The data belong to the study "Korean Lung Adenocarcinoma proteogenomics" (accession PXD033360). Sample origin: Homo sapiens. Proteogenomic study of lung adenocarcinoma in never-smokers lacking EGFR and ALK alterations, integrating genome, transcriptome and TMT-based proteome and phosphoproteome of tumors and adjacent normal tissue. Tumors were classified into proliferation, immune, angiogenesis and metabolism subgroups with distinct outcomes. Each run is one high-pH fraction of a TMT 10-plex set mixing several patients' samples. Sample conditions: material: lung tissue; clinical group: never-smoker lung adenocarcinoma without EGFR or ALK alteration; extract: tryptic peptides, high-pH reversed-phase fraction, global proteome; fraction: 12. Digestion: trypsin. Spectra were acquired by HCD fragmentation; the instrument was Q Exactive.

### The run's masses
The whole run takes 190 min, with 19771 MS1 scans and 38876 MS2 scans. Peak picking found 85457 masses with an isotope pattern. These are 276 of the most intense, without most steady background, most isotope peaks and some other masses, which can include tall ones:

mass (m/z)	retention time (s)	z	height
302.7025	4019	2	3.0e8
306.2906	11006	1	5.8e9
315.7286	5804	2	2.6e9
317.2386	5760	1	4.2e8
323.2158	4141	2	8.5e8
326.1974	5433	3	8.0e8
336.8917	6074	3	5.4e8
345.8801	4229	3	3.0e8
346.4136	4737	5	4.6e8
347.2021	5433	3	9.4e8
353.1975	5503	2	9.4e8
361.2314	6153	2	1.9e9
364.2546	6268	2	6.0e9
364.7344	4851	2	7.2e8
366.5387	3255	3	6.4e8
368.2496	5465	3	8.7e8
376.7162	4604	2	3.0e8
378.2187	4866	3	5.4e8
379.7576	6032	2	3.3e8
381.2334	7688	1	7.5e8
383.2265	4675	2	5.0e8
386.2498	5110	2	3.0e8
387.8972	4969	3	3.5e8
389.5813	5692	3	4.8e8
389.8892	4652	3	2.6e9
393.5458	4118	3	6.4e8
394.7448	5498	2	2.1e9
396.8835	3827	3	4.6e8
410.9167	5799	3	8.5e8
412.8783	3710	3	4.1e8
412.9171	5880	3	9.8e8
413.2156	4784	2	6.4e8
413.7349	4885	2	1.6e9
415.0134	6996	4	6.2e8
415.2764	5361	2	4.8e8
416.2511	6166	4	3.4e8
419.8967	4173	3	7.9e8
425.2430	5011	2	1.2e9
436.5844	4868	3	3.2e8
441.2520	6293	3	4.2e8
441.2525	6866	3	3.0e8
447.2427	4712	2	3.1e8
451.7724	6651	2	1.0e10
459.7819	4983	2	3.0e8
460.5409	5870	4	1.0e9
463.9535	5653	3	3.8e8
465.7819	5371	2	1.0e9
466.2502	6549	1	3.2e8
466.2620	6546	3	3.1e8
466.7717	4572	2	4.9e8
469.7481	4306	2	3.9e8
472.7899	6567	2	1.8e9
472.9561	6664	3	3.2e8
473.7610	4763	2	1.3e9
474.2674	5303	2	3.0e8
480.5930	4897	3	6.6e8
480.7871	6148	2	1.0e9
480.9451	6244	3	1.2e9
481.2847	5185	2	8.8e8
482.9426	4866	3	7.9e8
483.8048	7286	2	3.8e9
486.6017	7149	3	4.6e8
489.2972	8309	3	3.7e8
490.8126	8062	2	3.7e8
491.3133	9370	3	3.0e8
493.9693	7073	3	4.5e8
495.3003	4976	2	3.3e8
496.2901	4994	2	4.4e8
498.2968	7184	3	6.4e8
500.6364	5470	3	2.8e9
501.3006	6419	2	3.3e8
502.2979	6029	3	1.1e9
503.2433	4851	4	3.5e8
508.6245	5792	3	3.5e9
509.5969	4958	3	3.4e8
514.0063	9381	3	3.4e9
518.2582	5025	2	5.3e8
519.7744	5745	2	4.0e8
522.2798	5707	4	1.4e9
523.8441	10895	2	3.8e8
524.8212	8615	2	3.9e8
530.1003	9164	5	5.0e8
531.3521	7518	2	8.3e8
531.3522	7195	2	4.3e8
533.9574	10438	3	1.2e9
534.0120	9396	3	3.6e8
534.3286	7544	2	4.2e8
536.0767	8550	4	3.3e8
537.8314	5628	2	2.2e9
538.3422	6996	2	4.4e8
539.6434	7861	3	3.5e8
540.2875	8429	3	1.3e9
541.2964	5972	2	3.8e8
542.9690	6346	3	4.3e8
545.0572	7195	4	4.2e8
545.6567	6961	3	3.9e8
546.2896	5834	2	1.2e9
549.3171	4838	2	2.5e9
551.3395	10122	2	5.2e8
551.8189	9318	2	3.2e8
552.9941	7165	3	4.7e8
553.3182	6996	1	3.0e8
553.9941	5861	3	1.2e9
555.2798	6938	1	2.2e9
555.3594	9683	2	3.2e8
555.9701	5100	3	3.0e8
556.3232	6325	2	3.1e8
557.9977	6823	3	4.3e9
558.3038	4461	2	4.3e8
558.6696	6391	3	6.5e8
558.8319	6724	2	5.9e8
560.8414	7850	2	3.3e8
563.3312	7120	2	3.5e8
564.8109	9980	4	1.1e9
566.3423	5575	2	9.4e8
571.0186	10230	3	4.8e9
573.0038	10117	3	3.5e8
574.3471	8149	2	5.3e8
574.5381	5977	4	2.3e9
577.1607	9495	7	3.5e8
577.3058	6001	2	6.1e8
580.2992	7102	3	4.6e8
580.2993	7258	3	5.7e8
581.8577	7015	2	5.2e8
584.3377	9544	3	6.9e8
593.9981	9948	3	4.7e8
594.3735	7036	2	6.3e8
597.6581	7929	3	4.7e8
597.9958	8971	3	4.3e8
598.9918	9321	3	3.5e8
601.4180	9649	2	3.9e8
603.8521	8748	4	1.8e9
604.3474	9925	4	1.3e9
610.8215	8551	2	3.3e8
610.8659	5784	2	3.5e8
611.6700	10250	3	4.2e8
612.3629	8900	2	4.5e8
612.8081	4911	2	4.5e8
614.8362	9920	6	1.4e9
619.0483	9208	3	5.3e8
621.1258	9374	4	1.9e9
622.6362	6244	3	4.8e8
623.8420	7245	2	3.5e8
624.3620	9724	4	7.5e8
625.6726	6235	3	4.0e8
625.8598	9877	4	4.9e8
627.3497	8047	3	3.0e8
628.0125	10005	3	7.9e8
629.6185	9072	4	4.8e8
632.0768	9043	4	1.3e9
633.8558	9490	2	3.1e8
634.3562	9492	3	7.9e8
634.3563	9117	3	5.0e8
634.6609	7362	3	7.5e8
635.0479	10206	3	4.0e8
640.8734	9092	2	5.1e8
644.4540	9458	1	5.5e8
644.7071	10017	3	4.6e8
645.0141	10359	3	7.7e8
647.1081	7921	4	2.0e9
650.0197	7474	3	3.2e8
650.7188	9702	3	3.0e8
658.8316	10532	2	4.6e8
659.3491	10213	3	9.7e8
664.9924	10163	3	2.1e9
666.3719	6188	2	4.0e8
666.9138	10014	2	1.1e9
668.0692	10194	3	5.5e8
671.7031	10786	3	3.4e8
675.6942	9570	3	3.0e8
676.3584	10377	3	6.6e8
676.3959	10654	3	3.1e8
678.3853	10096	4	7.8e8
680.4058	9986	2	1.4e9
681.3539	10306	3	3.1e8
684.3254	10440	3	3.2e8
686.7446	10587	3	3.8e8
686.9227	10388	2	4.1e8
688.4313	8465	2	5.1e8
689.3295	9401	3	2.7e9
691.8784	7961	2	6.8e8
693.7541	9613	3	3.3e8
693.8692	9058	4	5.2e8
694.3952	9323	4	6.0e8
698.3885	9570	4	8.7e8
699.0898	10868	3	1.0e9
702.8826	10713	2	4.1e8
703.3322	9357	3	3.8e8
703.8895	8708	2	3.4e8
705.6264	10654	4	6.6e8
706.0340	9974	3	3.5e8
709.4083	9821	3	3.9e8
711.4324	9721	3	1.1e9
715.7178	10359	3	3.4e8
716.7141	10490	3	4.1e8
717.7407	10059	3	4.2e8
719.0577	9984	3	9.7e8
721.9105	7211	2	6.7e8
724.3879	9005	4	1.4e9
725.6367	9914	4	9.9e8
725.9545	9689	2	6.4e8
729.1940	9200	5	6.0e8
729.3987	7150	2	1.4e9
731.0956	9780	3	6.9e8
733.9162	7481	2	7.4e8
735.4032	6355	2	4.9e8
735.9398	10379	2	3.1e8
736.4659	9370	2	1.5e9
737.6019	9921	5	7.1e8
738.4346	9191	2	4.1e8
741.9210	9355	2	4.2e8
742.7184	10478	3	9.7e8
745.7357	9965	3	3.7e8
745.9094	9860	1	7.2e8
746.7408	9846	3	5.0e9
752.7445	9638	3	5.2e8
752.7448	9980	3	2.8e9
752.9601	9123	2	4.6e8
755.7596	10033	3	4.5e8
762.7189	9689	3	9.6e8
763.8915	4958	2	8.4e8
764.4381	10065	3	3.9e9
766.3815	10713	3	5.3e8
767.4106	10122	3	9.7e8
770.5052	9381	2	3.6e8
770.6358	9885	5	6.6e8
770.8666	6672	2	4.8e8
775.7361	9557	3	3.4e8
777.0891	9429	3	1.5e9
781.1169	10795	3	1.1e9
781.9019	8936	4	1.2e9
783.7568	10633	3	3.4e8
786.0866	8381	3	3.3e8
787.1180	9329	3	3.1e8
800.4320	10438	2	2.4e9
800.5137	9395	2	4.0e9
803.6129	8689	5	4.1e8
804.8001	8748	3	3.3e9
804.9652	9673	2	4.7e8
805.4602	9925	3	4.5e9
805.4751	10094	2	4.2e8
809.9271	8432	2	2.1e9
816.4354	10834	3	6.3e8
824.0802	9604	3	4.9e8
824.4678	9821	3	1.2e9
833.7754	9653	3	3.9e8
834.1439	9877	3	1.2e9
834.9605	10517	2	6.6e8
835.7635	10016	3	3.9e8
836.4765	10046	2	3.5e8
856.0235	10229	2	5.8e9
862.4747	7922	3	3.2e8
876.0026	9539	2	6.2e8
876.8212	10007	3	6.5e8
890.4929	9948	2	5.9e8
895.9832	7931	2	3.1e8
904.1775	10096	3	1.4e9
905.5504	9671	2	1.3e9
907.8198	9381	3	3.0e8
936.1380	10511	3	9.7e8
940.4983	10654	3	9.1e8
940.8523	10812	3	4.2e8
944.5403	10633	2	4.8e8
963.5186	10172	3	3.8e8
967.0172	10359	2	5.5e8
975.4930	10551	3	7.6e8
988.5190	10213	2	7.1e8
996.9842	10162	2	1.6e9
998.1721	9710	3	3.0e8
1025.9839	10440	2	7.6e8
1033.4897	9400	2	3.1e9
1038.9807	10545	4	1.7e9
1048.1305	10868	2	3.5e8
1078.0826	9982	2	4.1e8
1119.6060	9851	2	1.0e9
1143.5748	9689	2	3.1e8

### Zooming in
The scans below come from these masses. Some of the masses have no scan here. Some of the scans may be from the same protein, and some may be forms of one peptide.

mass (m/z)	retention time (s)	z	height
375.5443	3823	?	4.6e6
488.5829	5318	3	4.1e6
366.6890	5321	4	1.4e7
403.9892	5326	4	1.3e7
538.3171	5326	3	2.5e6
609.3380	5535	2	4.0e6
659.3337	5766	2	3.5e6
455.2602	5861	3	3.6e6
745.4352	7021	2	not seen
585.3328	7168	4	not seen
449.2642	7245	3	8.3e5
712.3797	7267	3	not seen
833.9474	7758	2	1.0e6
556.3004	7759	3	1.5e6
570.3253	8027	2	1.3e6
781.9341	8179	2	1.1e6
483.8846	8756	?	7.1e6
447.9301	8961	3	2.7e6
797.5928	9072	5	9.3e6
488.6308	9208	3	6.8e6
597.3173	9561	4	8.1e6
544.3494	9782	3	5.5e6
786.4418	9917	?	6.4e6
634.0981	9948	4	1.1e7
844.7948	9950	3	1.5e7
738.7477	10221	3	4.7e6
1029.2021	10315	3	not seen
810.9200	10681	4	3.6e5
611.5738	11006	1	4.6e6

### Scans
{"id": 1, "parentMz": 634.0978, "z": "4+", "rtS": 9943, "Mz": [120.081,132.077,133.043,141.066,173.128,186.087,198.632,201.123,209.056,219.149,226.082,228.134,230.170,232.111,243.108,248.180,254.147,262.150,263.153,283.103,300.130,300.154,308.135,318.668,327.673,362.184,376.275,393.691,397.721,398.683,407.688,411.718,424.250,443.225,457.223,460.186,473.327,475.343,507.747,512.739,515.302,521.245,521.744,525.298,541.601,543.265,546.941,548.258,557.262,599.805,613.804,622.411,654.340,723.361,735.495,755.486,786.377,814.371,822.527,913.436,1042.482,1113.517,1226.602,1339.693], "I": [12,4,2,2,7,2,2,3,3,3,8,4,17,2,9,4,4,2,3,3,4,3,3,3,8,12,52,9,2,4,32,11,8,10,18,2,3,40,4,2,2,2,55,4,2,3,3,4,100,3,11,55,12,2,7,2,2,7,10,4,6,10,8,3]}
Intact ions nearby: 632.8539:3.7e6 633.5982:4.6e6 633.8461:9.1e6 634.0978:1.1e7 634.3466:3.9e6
Proposed sequence: (+229.16)-GHTEC(+57.02)VEALINQGASIFVK(+229.16) picked at isotope +2 (fairly confident, 95%)
Source protein: Serine/threonine-protein phosphatase 6 regulatory ankyrin repeat subunit B (ANKRD44, Q8N8A2)
Interpreted peaks:
376.28	y1
475.34	y2
622.41	y3
735.50	y4
822.53	y5
424.25	b2
525.30	b3
263.15	b3 2+
654.34	b4
327.67	b4 2+
814.37	b5
407.69	b5 2+
913.44	b6
457.22	b6 2+
1042.48	b7
521.74	b7 2+
1113.52	b8
557.26	b8 2+
1226.60	b9
613.80	b9 2+
1339.69	b10
254.15	b3-H2O 2+
318.67	b4-H2O 2+
398.68	b5-H2O 2+
512.74	b7-H2O 2+
548.26	b8-H2O 2+
786.38	a5
173.13	internal SI-CO
186.09	internal QG
201.12	internal SI
228.13	internal IN
243.11	internal NQ
300.13	internal NQG
300.15	internal VEA
460.19	internal C(+57.02)VEA
120.08	imm F
133.04	imm C(cam)
230.17	intact tag

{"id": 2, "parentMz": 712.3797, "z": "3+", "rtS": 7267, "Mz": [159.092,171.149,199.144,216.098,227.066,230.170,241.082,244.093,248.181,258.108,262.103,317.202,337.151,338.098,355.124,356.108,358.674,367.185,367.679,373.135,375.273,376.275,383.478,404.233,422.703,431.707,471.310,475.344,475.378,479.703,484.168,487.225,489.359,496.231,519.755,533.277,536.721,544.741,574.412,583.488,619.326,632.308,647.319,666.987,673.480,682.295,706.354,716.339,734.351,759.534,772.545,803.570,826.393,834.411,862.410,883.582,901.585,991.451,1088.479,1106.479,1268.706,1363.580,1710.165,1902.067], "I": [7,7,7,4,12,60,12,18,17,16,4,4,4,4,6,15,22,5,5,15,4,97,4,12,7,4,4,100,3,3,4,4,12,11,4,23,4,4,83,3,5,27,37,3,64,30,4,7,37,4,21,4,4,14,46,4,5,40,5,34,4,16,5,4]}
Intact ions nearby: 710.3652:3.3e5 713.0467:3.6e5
Proposed sequence: (+229.16)-SSENSQEDQEVVVVK(+229.16) (confident, 99%)
Source protein: Rho GTPase-activating protein 18 (ARHGAP18, Q8N392)
Interpreted peaks:
376.28	y1
475.34	y2
574.41	y3
673.48	y4
772.55	y5
901.59	y6
317.20	b1
404.23	b2
533.28	b3
647.32	b4
734.35	b5
862.41	b6
991.45	b7
1106.48	b8
1363.58	b10
883.58	y6-H2O
716.34	b5-H2O
619.33	a4
706.35	a5
834.41	a6
171.15	internal VV-CO
199.14	internal VV
216.10	internal SQ
244.09	internal EN
258.11	internal QE
355.12	internal QED-H2O
373.14	internal QED
230.17	intact tag

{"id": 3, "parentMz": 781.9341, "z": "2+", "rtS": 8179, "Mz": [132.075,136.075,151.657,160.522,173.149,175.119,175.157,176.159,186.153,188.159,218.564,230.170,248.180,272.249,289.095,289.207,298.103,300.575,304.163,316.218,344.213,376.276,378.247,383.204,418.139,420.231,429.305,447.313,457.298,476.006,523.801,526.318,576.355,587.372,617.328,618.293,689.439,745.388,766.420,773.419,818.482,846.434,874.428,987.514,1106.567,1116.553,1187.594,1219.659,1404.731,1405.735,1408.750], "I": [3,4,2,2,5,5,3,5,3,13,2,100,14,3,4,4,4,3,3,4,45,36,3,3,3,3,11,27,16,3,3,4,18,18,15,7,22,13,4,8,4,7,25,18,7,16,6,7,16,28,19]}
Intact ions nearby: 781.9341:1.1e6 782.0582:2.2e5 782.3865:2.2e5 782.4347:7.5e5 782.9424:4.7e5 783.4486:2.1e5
Proposed sequence: (+229.16)-NLC(+57.02)QELEAK(+229.16) (confident, 99%)
Source protein: Rho GTPase-activating protein 18 (ARHGAP18, Q8N392)
Interpreted peaks:
376.28	y1
447.31	y2
576.36	y3
689.44	y4
818.48	y5
1106.57	y7
1219.66	y8
344.21	b1
457.30	b2
617.33	b3
745.39	b4
874.43	b5
987.51	b6
1116.55	b7
1187.59	b8
316.22	a1
429.31	a2
846.43	a5
773.42	parent-NH3 2+
289.10	internal C(+57.02)Q
418.14	internal C(+57.02)QE
230.17	intact tag

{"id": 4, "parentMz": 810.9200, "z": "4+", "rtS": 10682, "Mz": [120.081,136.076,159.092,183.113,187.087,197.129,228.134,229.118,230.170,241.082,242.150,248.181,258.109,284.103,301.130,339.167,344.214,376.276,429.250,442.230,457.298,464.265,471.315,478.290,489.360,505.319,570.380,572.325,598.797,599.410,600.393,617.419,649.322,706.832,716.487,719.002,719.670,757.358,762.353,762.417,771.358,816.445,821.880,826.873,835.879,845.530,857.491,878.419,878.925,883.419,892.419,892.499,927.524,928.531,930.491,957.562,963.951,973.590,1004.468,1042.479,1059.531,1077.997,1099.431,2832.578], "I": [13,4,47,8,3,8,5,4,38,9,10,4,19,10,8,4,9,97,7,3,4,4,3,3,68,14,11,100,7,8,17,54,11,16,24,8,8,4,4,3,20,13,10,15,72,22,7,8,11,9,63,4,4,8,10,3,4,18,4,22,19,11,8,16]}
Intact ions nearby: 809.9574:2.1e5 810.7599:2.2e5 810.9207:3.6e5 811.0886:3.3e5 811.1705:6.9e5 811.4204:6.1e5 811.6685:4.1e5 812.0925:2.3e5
Proposed sequence: (+229.16)-NLDPFNEHTDEELWNALQEVQLK(+229.16) (confident, 99%)
Source protein: ATP-binding cassette sub-family C member 4 (ABCC4, O15439)
Interpreted peaks:
376.28	y1
489.36	y2
617.42	y3
716.49	y4
845.53	y5
973.59	y6
344.21	b1
457.30	b2
572.33	b3
816.45	b5
930.49	b6
1059.53	b7
598.80	b8 2+
649.32	b9 2+
706.83	b10 2+
771.36	b11 2+
835.88	b12 2+
892.42	b13 2+
1042.48	b15 2+
1078.00	b16 2+
599.41	y3-H2O
600.39	y3-NH3
478.29	y6-H2O 2+
762.35	b11-H2O 2+
826.87	b12-H2O 2+
883.42	b13-H2O 2+
228.13	internal VQ
229.12	internal LD
242.15	internal LQ
258.11	internal QE
301.13	internal WN
442.23	internal ALQE
120.08	imm F
159.09	imm W
230.17	intact tag

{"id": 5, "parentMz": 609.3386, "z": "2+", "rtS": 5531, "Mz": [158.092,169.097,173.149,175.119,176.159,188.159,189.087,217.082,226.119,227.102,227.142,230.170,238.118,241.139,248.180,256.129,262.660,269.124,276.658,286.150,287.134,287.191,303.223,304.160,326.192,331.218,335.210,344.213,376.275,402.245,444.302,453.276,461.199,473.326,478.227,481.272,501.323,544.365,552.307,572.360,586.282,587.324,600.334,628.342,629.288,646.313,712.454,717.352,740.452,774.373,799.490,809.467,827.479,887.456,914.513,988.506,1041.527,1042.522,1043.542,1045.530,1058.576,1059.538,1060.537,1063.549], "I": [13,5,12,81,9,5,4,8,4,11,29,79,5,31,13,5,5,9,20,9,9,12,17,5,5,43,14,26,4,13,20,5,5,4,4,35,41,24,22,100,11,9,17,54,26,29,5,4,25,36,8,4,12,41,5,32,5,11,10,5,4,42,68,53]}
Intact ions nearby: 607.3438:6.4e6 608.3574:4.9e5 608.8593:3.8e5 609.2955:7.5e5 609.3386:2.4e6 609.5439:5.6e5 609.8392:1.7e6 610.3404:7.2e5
Proposed sequence: (+229.16)-TLGAPASSER (confident, 99%)
Source protein: RNA polymerase II subunit A C-terminal domain phosphatase (CTDP1, Q9Y5B0)
Interpreted peaks:
175.12	y1
304.16	y2
478.23	y4
646.31	y6
717.35	y7
774.37	y8
887.46	y9
331.22	b1
444.30	b2
501.32	b3
572.36	b4
740.45	b6
827.48	b7
914.51	b8
158.09	y1-NH3
286.15	y2-H2O
287.13	y2-NH3
461.20	y4-NH3
629.29	y6-NH3
809.47	b7-H2O
303.22	a1
473.33	a3
544.37	a4
712.45	a6
799.49	a7
600.33	parent-H2O 2+
169.10	internal AP
189.09	internal SE-CO
217.08	internal SE
226.12	internal GAP
238.12	internal PAS-H2O
256.13	internal PAS
230.17	intact tag

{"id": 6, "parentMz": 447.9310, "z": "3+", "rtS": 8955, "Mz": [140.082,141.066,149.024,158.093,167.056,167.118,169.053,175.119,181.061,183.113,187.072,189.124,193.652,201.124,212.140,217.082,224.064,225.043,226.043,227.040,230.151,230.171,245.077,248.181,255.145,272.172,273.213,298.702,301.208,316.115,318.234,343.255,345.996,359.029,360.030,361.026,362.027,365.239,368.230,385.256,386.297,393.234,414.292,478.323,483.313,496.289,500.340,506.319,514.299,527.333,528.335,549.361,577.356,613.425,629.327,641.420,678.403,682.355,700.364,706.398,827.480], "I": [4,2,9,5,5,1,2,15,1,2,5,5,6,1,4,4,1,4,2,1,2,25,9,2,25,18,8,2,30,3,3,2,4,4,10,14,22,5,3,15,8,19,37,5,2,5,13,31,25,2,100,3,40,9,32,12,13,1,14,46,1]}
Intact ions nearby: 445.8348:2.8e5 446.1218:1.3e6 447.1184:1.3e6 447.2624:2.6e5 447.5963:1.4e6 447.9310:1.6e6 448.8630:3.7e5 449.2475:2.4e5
Proposed sequence: (+229.16)-AINIADELPR picked at isotope +1 (confident, 99%)
Source protein: sn-1-specific diacylglycerol lipase ABHD11 (ABHD11, Q8NFV4)
Interpreted peaks:
175.12	y1
272.17	y2
385.26	y3
514.30	y4
629.33	y5
700.36	y6
301.21	b1
414.29	b2
528.34	b3
641.42	b4
827.48	b6
158.09	y1-NH3
255.15	y2-NH3
368.23	y3-NH3
496.29	y4-H2O
682.36	y6-H2O
273.21	a1
386.30	a2
500.34	a3
613.43	a4
187.07	internal AD
217.08	internal DE-CO
245.08	internal DE
316.12	internal ADE
230.17	intact tag

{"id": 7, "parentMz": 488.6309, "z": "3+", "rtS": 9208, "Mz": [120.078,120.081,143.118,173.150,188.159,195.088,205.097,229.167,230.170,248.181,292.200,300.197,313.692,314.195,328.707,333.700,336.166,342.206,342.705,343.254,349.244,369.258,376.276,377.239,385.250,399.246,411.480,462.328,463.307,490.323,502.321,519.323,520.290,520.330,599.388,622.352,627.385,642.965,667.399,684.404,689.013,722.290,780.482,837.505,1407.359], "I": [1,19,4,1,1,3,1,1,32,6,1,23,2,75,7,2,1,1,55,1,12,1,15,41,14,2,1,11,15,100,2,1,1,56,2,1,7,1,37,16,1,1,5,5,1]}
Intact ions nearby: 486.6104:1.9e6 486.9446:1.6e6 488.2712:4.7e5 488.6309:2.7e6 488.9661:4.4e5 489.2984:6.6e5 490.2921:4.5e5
Proposed sequence: (+229.16)-FLHGLFGSK(+229.16) (confident, 99%)
Source protein: sn-1-specific diacylglycerol lipase ABHD11 (ABHD11, Q8NFV4)
Interpreted peaks:
376.28	y1
463.31	y2
520.33	y3
667.40	y4
780.48	y5
837.51	y6
377.24	b1
490.32	b2
627.39	b3
314.20	b3 2+
684.40	b4
342.71	b4 2+
399.25	b5 2+
502.32	y3-H2O
333.70	b4-H2O 2+
349.24	a1
462.33	a2
599.39	a3
195.09	internal HG
205.10	internal FG
120.08	imm F
230.17	intact tag

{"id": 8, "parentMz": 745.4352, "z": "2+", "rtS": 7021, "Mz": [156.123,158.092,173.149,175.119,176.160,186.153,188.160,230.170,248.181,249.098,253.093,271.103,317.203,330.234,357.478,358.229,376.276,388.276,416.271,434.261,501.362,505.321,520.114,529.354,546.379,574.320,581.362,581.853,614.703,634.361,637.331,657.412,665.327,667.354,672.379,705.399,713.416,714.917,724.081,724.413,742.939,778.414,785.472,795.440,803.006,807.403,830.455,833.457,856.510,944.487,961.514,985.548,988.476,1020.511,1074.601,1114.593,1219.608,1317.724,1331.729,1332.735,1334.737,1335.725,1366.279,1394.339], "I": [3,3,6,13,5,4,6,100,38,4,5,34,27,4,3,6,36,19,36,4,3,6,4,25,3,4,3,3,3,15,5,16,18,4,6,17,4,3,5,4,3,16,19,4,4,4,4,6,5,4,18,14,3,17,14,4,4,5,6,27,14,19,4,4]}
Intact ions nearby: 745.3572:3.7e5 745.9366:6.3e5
Proposed sequence: (+229.16)-SVIQQAEEK(+229.16) (confident, 99%)
Source protein: Palmdelphin (PALMD, Q9NP74)
Interpreted peaks:
376.28	y1
505.32	y2
634.36	y3
705.40	y4
833.46	y5
961.51	y6
1074.60	y7
317.20	b1
416.27	b2
529.35	b3
657.41	b4
785.47	b5
856.51	b6
985.55	b7
1114.59	b8
944.49	y6-NH3
388.28	a2
501.36	a3
230.17	intact tag

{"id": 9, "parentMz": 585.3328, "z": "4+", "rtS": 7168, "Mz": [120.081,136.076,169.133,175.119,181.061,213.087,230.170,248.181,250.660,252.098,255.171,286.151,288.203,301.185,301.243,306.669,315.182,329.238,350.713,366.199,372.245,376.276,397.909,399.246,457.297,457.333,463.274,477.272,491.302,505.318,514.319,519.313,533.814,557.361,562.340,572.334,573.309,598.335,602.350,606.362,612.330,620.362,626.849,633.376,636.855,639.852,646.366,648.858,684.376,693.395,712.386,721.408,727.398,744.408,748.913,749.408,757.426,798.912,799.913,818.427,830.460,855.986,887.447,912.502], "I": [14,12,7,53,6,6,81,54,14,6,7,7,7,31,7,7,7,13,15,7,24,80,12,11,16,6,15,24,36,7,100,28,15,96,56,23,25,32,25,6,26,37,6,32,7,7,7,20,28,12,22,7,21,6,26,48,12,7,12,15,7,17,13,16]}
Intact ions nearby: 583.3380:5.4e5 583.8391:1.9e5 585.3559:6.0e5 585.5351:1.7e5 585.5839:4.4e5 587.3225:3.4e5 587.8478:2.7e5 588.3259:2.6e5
Proposed sequence: (+229.16)-NREPVQLETLSIRGNNIR (confident, 99%)
Source protein: Small nuclear ribonucleoprotein Sm D1 (SNRPD1, P62314)
Interpreted peaks:
175.12	y1
288.20	y2
573.31	y5
572.33	y10 2+
636.86	y11 2+
693.40	y12 2+
757.43	y13 2+
250.66	b2 2+
315.18	b3 2+
477.27	b6 2+
533.81	b7 2+
598.34	b8 2+
648.86	b9 2+
748.91	b11 2+
646.37	b15 3+
684.38	b16 3+
712.39	y6-NH3
912.50	y8-NH3
612.33	b3-NH3
306.67	b3-NH3 2+
639.85	b9-H2O 2+
230.17	intact tag

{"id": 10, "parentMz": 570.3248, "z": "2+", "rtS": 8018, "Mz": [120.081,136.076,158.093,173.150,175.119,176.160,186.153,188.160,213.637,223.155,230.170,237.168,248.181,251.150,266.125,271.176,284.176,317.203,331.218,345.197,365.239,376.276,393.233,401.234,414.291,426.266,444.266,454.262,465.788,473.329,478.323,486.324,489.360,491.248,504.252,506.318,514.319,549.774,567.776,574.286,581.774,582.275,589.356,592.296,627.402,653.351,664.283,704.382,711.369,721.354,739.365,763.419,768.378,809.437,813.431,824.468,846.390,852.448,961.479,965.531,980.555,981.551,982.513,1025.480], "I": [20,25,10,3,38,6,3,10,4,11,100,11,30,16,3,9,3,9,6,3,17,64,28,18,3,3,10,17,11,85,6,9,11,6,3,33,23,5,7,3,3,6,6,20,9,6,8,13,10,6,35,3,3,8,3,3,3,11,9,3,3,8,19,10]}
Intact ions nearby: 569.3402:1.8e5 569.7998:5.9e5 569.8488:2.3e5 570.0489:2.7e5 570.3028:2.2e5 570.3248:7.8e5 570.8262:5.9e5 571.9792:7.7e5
Proposed sequence: (+229.16)-TC(+57.02)TFILR (confident, 99%)
Source protein: T-complex protein 1 subunit eta (CCT7, Q99832)
Interpreted peaks:
175.12	y1
809.44	y6
331.22	b1
491.25	b2
592.30	b3
739.37	b4
852.45	b5
965.53	b6
158.09	y1-NH3
271.18	y2-NH3
574.29	b3-H2O
721.35	b4-H2O
711.37	a4
120.08	imm F
230.17	intact tag

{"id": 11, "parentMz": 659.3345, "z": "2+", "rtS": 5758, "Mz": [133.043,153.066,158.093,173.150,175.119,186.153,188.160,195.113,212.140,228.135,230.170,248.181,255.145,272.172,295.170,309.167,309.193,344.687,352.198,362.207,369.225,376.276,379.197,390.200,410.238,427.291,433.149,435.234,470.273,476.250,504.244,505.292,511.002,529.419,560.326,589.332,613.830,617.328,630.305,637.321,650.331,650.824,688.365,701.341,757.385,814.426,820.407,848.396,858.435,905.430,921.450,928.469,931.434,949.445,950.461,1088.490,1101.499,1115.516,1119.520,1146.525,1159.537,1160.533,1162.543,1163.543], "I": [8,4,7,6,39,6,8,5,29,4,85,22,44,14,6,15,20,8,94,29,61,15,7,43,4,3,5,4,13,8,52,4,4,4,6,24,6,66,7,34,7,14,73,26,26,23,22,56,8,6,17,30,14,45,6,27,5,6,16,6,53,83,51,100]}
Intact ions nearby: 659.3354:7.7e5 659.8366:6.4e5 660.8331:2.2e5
Proposed sequence: (+229.16)-C(+57.02)NLAC(+57.02)TPPR (confident, 99%)
Source protein: Large proline-rich protein BAG6 (BAG6, P46379)
Interpreted peaks:
175.12	y1
272.17	y2
369.23	y3
470.27	y4
630.31	y5
701.34	y6
814.43	y7
928.47	y8
390.20	b1
504.24	b2
617.33	b3
688.37	b4
848.40	b5
949.45	b6
158.09	y1-NH3
255.15	y2-NH3
352.20	y3-NH3
931.43	b6-H2O
362.21	a1
476.25	a2
589.33	a3
921.45	a6
650.33	parent-H2O 2+
650.82	parent-NH3 2+
195.11	internal PP
228.14	internal NL
133.04	imm C(cam)
230.17	intact tag

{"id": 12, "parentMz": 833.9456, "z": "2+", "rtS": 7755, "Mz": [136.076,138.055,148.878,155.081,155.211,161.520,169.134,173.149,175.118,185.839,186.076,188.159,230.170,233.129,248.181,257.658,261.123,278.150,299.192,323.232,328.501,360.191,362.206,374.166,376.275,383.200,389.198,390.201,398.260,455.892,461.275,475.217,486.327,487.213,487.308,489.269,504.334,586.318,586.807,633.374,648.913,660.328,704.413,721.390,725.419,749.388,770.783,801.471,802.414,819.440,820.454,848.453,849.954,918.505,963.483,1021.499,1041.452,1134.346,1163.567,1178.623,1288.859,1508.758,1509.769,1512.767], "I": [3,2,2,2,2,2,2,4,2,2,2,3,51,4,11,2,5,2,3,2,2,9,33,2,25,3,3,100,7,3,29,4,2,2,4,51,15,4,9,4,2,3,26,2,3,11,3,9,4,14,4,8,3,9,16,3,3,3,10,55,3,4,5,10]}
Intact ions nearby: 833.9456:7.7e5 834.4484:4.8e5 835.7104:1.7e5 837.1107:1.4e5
Proposed sequence: (+229.16)-C(+57.02)VPYVDAEQK(+229.16) (confident, 99%)
Source protein: Disintegrin and metalloproteinase domain-containing protein 17 (ADAM17, P78536)
Interpreted peaks:
376.28	y1
504.33	y2
633.37	y3
704.41	y4
819.44	y5
918.51	y6
1178.62	y8
390.20	b1
489.27	b2
586.32	b3
749.39	b4
848.45	b5
963.48	b6
1163.57	b8
486.33	y2-H2O
487.31	y2-NH3
802.41	y5-NH3
362.21	a1
461.28	a2
721.39	a4
820.45	a5
233.13	internal PY-CO
261.12	internal PY
360.19	internal VPY
475.22	internal PYVD
136.08	imm Y
230.17	intact tag

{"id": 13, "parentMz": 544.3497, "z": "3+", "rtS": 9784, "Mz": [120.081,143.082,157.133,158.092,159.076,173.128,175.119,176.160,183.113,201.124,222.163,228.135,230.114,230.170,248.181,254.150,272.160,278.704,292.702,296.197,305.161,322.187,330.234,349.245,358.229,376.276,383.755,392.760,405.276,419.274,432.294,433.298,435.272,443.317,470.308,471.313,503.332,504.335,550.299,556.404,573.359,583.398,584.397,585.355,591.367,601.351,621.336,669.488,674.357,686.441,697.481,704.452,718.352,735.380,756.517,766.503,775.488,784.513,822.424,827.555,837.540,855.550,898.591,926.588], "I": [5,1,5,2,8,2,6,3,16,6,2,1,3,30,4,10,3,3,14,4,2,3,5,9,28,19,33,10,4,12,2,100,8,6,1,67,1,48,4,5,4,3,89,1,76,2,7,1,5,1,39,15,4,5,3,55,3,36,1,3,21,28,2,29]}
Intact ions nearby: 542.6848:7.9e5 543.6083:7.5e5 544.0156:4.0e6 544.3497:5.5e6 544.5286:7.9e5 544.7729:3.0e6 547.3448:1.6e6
Proposed sequence: (+229.16)-QLLLSAALSAGK(+229.16) picked at isotope +1 (confident, 99%)
Source protein: Chitinase-3-like protein 1 (CHI3L1, P36222)
Interpreted peaks:
376.28	y1
433.30	y2
504.34	y3
591.37	y4
704.45	y5
775.49	y6
358.23	b1
471.31	b2
584.40	b3
697.48	b4
784.51	b5
855.55	b6
926.59	b7
573.36	y4-H2O
686.44	y5-H2O
766.50	b5-H2O
837.54	b6-H2O
330.23	a1
443.32	a2
556.40	a3
669.49	a4
756.52	a5
827.56	a6
898.59	a7
143.08	internal AA
159.08	internal SA
173.13	internal LS-CO
183.11	internal LS-H2O
201.12	internal LS
230.11	internal SAA
254.15	internal LSA-H2O
272.16	internal LSA
230.17	intact tag

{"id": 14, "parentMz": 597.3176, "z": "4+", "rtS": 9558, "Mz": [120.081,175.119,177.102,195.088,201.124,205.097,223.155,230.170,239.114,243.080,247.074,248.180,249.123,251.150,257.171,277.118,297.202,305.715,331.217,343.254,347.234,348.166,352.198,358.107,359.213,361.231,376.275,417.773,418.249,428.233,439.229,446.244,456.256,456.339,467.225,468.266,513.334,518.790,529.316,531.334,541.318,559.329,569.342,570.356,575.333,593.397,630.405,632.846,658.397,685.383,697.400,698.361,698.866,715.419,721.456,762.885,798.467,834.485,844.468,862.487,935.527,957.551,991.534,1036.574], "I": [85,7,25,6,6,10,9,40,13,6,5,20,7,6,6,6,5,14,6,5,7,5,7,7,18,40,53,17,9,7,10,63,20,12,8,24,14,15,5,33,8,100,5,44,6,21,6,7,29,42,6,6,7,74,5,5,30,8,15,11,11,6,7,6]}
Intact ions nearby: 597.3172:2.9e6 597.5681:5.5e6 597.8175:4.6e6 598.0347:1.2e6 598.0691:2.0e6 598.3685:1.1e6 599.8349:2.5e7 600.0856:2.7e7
Proposed sequence: (+229.16)-ESLVGFEMDITHLDGHK(+229.16) (confident, 99%)
Source protein: DnaJ homolog subfamily B member 11 (DNAJB11, Q9UBS4)
Interpreted peaks:
376.28	y1
513.33	y2
257.17	y2 2+
570.36	y3
685.38	y4
798.47	y5
935.53	y6
468.27	y6 2+
1036.57	y7
518.79	y7 2+
575.33	y8 2+
632.85	y9 2+
698.36	y10 2+
762.89	y11 2+
359.21	b1
446.24	b2
559.33	b3
658.40	b4
715.42	b5
862.49	b6
991.53	b7
428.23	b2-H2O
541.32	b3-H2O
331.22	a1
418.25	a2
531.33	a3
630.41	a4
177.10	internal GF-CO
195.09	internal GH
201.12	internal SL
205.10	internal GF
223.16	internal HL-CO
239.11	internal TH
247.07	internal MD
249.12	internal FE-CO
251.15	internal HL
277.12	internal FE
352.20	internal ITH
467.23	internal DITH
120.08	imm F
230.17	intact tag
698.87	y10 2+ isotope

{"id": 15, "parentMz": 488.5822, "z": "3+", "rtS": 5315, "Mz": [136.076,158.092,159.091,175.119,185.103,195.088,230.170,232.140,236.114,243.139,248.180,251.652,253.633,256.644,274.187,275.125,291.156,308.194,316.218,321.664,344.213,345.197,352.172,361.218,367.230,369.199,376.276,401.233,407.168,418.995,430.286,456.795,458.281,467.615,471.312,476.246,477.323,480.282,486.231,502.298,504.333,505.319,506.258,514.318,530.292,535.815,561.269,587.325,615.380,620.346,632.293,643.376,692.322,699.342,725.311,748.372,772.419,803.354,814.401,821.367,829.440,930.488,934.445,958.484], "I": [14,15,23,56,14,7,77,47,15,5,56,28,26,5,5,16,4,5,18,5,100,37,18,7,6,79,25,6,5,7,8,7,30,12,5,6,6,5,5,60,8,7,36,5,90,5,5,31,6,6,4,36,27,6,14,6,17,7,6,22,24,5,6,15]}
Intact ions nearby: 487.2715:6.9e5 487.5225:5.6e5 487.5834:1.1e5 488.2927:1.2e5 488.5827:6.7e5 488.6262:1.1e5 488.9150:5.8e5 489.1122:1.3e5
Proposed sequence: (+229.16)-NWLEGEHHGR (confident, 99%)
Source protein: Vinexin (SORBS3, O60504)
Interpreted peaks:
175.12	y1
232.14	y2
369.20	y3
185.10	y3 2+
506.26	y4
253.63	y4 2+
692.32	y6
821.37	y7
934.45	y8
344.21	b1
530.29	b2
643.38	b3
772.42	b4
829.44	b5
958.48	b6
158.09	y1-NH3
352.17	y3-NH3
803.35	y7-H2O
316.22	a1
502.30	a2
615.38	a3
930.49	a6
195.09	internal HG
275.13	internal HH
486.23	internal WLEG
159.09	imm W
230.17	intact tag

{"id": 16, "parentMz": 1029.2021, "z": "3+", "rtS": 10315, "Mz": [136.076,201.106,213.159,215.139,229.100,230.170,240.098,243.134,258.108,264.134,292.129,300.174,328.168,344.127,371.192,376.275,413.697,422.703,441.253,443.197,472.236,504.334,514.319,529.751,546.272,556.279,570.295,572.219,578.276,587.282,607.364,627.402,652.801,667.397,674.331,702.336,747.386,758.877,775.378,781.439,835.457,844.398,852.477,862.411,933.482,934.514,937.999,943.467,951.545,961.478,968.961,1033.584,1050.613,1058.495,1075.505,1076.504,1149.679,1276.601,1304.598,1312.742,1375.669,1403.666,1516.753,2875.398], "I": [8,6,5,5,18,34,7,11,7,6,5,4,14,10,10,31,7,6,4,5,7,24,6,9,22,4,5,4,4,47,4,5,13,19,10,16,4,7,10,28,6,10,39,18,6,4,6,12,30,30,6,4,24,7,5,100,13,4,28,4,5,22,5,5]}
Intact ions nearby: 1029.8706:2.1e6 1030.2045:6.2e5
Proposed sequence: (+229.16)-SGGDQTSVDPMVLEQYVVVANYQK(+229.16) (confident, 99%)
Source protein: SH3 and PX domain-containing protein 2B (SH3PXD2B, A1X283)
Interpreted peaks:
376.28	y1
504.33	y2
667.40	y3
781.44	y4
852.48	y5
951.55	y6
1050.61	y7
1149.68	y8
1312.74	y9
546.27	b4
674.33	b5
775.38	b6
862.41	b7
961.48	b8
1076.50	b9
1304.60	b11
1403.67	b12
1516.75	b13
835.46	y5-NH3
934.51	y6-NH3
1033.58	y7-NH3
844.40	b7-H2O
943.47	b8-H2O
1058.50	b9-H2O
747.39	a6
933.48	a8
1276.60	a11
1375.67	a12
201.11	internal PM-CO
213.16	internal VL
215.14	internal LE-CO
229.10	internal PM
240.10	internal EQ-H2O
243.13	internal LE
258.11	internal EQ
264.13	internal QY-CO
292.13	internal QY
328.17	internal PMV
344.13	internal DPM
371.19	internal LEQ
441.25	internal PMVL
443.20	internal VDPM
570.30	internal PMVLE
136.08	imm Y
230.17	intact tag

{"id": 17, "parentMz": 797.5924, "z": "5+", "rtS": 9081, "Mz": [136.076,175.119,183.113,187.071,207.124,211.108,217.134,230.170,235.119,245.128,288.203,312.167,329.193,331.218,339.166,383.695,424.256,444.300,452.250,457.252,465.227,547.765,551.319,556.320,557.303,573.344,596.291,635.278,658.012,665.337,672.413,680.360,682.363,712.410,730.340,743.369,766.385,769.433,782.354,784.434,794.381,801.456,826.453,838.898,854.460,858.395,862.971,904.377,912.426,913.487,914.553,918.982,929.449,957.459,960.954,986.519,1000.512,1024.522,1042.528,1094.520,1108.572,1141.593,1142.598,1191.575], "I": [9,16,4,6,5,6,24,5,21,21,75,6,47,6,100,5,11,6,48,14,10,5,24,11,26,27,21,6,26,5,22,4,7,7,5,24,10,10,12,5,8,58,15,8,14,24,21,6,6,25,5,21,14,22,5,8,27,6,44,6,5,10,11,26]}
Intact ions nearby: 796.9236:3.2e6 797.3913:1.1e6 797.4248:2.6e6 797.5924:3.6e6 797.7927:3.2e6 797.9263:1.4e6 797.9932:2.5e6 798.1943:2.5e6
Proposed sequence: (+229.16)-TLEVEIEPGVRDGM(+15.99)EYPFIGEGEPHVDGEPGDLR (confident, 99%)
Source protein: DnaJ homolog subfamily B member 11 (DNAJB11, Q9UBS4)
Interpreted peaks:
175.12	y1
288.20	y2
557.30	y5
743.37	y7
858.40	y8
957.46	y9
1094.52	y10
547.77	y10 2+
1191.58	y11
596.29	y11 2+
782.35	y15 2+
838.90	y16 2+
912.43	y17 2+
960.95	y18 2+
331.22	b1
444.30	b2
573.34	b3
672.41	b4
801.46	b5
784.43	b12 2+
635.28	internal PHVDGE
136.08	imm Y
230.17	intact tag

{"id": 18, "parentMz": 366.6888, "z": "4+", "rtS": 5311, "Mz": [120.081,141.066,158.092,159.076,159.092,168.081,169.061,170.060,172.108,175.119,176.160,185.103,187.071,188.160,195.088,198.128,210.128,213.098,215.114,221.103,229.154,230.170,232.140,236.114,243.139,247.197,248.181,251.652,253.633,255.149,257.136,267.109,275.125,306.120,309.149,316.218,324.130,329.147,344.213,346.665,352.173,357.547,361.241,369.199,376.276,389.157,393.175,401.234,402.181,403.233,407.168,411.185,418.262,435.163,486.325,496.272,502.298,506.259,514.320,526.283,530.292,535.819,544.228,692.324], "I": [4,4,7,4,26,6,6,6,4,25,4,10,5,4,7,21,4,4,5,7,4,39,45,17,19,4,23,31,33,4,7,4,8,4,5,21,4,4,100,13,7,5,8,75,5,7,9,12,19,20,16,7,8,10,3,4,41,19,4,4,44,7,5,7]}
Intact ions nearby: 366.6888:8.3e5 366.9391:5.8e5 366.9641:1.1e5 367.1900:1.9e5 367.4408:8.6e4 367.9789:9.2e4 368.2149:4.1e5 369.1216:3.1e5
Same neutral mass as scan 15, at another charge and at about the same time. Recurring here: scan 15's b2, y1, y2, y3, y3 2+, y4, y4 2+ and y6.
Proposed sequence: (+229.16)-NWLEGEHHGR (confident, 99%)
Source protein: Vinexin (SORBS3, O60504)
Interpreted peaks:
175.12	y1
232.14	y2
369.20	y3
185.10	y3 2+
506.26	y4
253.63	y4 2+
692.32	y6
346.67	y6 2+
411.19	y7 2+
344.21	b1
530.29	b2
158.09	y1-NH3
215.11	y2-NH3
352.17	y3-NH3
309.15	y5-H2O 2+
402.18	y7-H2O 2+
316.22	a1
502.30	a2
159.08	internal EG-CO
169.06	internal EG-H2O
187.07	internal EG
195.09	internal HG
267.11	internal EH
275.13	internal HH
306.12	internal GEH-H2O
324.13	internal GEH
159.09	imm W
230.17	intact tag

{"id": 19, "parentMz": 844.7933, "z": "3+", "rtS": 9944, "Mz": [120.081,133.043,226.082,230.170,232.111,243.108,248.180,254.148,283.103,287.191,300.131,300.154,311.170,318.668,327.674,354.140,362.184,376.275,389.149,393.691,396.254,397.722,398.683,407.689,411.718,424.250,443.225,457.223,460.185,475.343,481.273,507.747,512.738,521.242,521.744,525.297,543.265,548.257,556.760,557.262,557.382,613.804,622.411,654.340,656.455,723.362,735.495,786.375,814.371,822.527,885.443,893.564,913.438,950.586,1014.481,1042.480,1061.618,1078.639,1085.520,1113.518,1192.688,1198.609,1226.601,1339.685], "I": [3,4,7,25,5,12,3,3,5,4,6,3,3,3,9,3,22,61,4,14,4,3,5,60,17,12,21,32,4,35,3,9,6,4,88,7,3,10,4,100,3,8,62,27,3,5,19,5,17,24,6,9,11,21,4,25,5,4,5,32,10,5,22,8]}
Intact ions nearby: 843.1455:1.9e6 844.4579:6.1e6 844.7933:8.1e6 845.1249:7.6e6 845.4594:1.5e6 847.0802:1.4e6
Proposed sequence: (+229.16)-GHTEC(+57.02)VEALINQGASIFVK(+229.16) picked at isotope +1 (confident, 99%)
Source protein: Serine/threonine-protein phosphatase 6 regulatory ankyrin repeat subunit B (ANKRD44, Q8N8A2)
Interpreted peaks:
376.28	y1
475.34	y2
622.41	y3
735.50	y4
822.53	y5
893.56	y6
950.59	y7
1078.64	y8
1192.69	y9
287.19	b1
424.25	b2
525.30	b3
654.34	b4
327.67	b4 2+
814.37	b5
407.69	b5 2+
913.44	b6
457.22	b6 2+
1042.48	b7
521.74	b7 2+
1113.52	b8
557.26	b8 2+
1226.60	b9
613.80	b9 2+
1339.69	b10
1061.62	y8-NH3
254.15	b3-H2O 2+
318.67	b4-H2O 2+
398.68	b5-H2O 2+
512.74	b7-H2O 2+
548.26	b8-H2O 2+
396.25	a2
786.38	a5
885.44	a6
1014.48	a7
1085.52	a8
1198.61	a9
243.11	internal NQ
300.13	internal NQG
300.15	internal VEA
389.15	internal EC(+57.02)V
460.19	internal C(+57.02)VEA
120.08	imm F
133.04	imm C(cam)
230.17	intact tag

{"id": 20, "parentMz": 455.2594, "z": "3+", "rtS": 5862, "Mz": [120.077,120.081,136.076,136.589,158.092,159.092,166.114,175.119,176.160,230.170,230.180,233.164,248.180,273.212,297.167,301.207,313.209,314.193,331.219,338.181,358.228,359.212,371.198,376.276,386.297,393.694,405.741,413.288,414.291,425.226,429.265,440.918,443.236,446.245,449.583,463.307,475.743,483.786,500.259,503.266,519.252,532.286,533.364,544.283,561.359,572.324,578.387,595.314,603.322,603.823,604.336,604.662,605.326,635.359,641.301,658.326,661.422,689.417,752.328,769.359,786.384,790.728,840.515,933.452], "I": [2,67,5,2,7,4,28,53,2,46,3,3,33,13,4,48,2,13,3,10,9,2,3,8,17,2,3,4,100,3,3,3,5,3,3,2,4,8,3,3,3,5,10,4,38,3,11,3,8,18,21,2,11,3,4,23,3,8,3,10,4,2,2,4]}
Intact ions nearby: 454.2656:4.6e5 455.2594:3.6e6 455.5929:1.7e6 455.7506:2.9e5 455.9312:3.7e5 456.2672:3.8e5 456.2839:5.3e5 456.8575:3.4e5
Proposed sequence: (+229.16)-ALFQNTERR (confident, 99%)
Source protein: Centromere/kinetochore protein zw10 homolog (ZW10, O43264)
Interpreted peaks:
175.12	y1
331.22	y2
166.11	y2 2+
338.18	y5 2+
475.74	y7 2+
532.29	y8 2+
301.21	b1
414.29	b2
561.36	b3
689.42	b4
158.09	y1-NH3
313.21	y2-H2O
314.19	y2-NH3
443.24	y3-NH3
544.28	y4-NH3
658.33	y5-NH3
786.38	y6-NH3
393.69	y6-NH3 2+
933.45	y7-NH3
273.21	a1
386.30	a2
533.36	a3
661.42	a4
449.58	parent-NH3 3+
120.08	imm F
230.17	intact tag

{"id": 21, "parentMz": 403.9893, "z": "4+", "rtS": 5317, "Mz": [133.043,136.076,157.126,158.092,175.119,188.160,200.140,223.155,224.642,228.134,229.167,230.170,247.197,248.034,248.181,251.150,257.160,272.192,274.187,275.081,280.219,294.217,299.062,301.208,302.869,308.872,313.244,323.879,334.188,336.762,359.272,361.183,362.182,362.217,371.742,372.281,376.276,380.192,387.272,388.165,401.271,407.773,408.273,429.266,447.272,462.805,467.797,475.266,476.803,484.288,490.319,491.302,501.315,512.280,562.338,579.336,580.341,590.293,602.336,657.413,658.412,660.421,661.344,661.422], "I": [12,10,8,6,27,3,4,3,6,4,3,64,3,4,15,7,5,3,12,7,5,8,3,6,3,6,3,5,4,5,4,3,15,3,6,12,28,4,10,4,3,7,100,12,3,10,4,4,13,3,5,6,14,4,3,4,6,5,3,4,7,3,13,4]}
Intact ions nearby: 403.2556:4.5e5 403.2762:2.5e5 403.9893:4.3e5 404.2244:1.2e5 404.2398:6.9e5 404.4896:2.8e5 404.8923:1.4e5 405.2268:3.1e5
Proposed sequence: (+229.16)-K(+229.16)LDHC(+57.02)NIVR (confident, 99%)
Source protein: Glycogen synthase kinase-3 beta (GSK3B, P49841) (or a close relative)
Interpreted peaks:
175.12	y1
274.19	y2
387.27	y3
501.32	y4
661.34	y5
294.22	b1 2+
408.27	b3 2+
476.80	b4 2+
158.09	y1-NH3
257.16	y2-NH3
484.29	y4-NH3
467.80	b4-H2O 2+
388.17	internal C(+57.02)NI
133.04	imm C(cam)
230.17	intact tag

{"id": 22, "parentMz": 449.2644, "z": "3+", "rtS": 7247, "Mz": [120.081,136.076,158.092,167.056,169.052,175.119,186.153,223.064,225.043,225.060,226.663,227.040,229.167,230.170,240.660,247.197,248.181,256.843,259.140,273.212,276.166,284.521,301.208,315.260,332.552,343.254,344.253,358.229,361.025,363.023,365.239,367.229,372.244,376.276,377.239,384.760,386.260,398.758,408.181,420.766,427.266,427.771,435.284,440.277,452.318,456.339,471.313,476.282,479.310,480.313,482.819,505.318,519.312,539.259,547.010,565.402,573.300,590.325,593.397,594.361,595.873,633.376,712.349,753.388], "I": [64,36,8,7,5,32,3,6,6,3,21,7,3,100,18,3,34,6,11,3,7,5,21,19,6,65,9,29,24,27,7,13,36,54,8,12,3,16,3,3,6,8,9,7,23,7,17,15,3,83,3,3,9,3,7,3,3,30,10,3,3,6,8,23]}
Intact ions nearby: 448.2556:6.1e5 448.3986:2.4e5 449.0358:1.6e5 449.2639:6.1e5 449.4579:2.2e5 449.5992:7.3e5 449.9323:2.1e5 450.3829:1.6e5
Proposed sequence: (+229.16)-LHLYNSLTR (confident, 99%)
Source protein: Cysteine--tRNA ligase, cytoplasmic (CARS1, P49589)
Interpreted peaks:
175.12	y1
276.17	y2
476.28	y4
590.33	y5
753.39	y6
343.25	b1
480.31	b2
240.66	b2 2+
593.40	b3
158.09	y1-NH3
259.14	y2-NH3
573.30	y5-NH3
315.26	a1
452.32	a2
565.40	a3
136.08	imm Y
230.17	intact tag

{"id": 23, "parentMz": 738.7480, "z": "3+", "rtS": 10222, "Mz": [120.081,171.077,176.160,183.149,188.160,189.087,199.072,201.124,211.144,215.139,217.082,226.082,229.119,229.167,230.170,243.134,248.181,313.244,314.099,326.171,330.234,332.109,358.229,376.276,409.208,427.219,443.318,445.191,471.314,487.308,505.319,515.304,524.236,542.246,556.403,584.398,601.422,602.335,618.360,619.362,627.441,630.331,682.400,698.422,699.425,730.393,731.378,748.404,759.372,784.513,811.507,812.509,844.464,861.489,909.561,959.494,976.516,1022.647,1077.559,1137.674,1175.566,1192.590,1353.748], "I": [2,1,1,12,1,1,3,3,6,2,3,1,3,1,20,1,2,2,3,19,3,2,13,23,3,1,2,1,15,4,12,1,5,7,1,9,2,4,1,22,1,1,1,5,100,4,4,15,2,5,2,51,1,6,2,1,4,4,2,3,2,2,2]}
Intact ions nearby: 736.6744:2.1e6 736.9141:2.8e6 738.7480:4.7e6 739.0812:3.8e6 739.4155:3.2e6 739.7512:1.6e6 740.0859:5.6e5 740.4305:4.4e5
Proposed sequence: (+229.16)-QLLDLPLDTDLENEK(+229.16) (confident, 99%)
Source protein: Centromere/kinetochore protein zw10 homolog (ZW10, O43264)
Interpreted peaks:
376.28	y1
505.32	y2
619.36	y3
748.40	y4
861.49	y5
976.52	y6
1077.56	y7
1192.59	y8
358.23	b1
471.31	b2
584.40	b3
699.43	b4
812.51	b5
909.56	b6
1022.65	b7
1137.67	b8
1353.75	b10
487.31	y2-H2O
602.34	y3-NH3
730.39	y4-H2O
731.38	y4-NH3
844.46	y5-NH3
959.49	y6-NH3
1175.57	y8-NH3
682.40	b4-NH3
330.23	a1
443.32	a2
556.40	a3
784.51	a5
183.15	internal LP-CO
189.09	internal DT-CO
199.07	internal DT-H2O
201.12	internal LD-CO
211.14	internal LP
215.14	internal LE-CO
217.08	internal DT
229.12	internal LD
243.13	internal LE
314.10	internal DTD-H2O
326.17	internal DLP
332.11	internal DTD
427.22	internal PLDT
445.19	internal LDTD
542.25	internal PLDTD
230.17	intact tag

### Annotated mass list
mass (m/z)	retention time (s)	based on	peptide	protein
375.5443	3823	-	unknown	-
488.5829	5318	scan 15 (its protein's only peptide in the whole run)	(+229.16)-NWLEGEHHGR	SORBS3 (rests on one peptide)
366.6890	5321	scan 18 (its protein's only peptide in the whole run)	(+229.16)-NWLEGEHHGR	SORBS3 (rests on one peptide)
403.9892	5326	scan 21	(+229.16)-K(+229.16)LDHC(+57.02)NIVR	GSK3B (or a close relative)
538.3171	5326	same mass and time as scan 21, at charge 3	(+229.16)-K(+229.16)LDHC(+57.02)NIVR	GSK3B (or a close relative)
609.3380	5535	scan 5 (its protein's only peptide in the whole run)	(+229.16)-TLGAPASSER	CTDP1 (rests on one peptide)
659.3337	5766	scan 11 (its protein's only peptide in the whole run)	(+229.16)-C(+57.02)NLAC(+57.02)TPPR	BAG6 (rests on one peptide)
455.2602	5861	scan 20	(+229.16)-ALFQNTERR	ZW10
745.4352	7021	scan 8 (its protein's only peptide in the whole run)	(+229.16)-SVIQQAEEK(+229.16)	PALMD (rests on one peptide)
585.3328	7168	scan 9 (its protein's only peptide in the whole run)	(+229.16)-NREPVQLETLSIRGNNIR	SNRPD1 (rests on one peptide)
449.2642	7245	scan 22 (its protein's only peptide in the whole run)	(+229.16)-LHLYNSLTR	CARS1 (rests on one peptide)
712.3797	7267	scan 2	(+229.16)-SSENSQEDQEVVVVK(+229.16)	ARHGAP18
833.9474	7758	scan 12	(+229.16)-C(+57.02)VPYVDAEQK(+229.16)	ADAM17
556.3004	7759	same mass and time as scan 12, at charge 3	(+229.16)-C(+57.02)VPYVDAEQK(+229.16)	ADAM17
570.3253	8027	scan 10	(+229.16)-TC(+57.02)TFILR	CCT7
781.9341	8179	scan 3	(+229.16)-NLC(+57.02)QELEAK(+229.16)	ARHGAP18
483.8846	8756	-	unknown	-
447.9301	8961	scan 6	(+229.16)-AINIADELPR picked at isotope +1	ABHD11
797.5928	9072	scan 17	(+229.16)-TLEVEIEPGVRDGM(+15.99)EYPFIGEGEPHVDGEPGDLR	DNAJB11
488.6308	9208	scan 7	(+229.16)-FLHGLFGSK(+229.16)	ABHD11
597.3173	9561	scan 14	(+229.16)-ESLVGFEMDITHLDGHK(+229.16)	DNAJB11
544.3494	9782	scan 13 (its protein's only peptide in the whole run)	(+229.16)-QLLLSAALSAGK(+229.16) picked at isotope +1	CHI3L1 (rests on one peptide)
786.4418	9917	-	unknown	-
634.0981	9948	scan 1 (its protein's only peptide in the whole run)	(+229.16)-GHTEC(+57.02)VEALINQGASIFVK(+229.16) picked at isotope +2	ANKRD44 (rests on one peptide)
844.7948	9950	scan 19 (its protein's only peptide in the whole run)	(+229.16)-GHTEC(+57.02)VEALINQGASIFVK(+229.16) picked at isotope +1	ANKRD44 (rests on one peptide)
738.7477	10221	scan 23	(+229.16)-QLLDLPLDTDLENEK(+229.16)	ZW10
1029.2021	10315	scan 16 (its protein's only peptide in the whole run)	(+229.16)-SGGDQTSVDPMVLEQYVVVANYQK(+229.16)	SH3PXD2B (rests on one peptide)
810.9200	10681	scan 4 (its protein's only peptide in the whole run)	(+229.16)-NLDPFNEHTDEELWNALQEVQLK(+229.16)	ABCC4 (rests on one peptide)
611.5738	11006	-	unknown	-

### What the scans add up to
- Scans 2 and 3: 2 peptides of Rho GTPase-activating protein 18 (ARHGAP18, Q8N392). These scans cover residues 88-102 and 375-383 of its 663 residues.
- Scans 6 and 7: 2 peptides of sn-1-specific diacylglycerol lipase ABHD11 (ABHD11, Q8NFV4). These scans cover residues 62-70 and 177-186 of its 306 residues.
- Scans 14 and 17: 2 peptides of DnaJ homolog subfamily B member 11 (DNAJB11, Q9UBS4). These scans cover residues 207-240 and 268-284 of its 358 residues.
- Scans 20 and 23: 2 peptides of Centromere/kinetochore protein zw10 homolog (ZW10, O43264). These scans cover residues 306-320 and 763-771 of its 779 residues.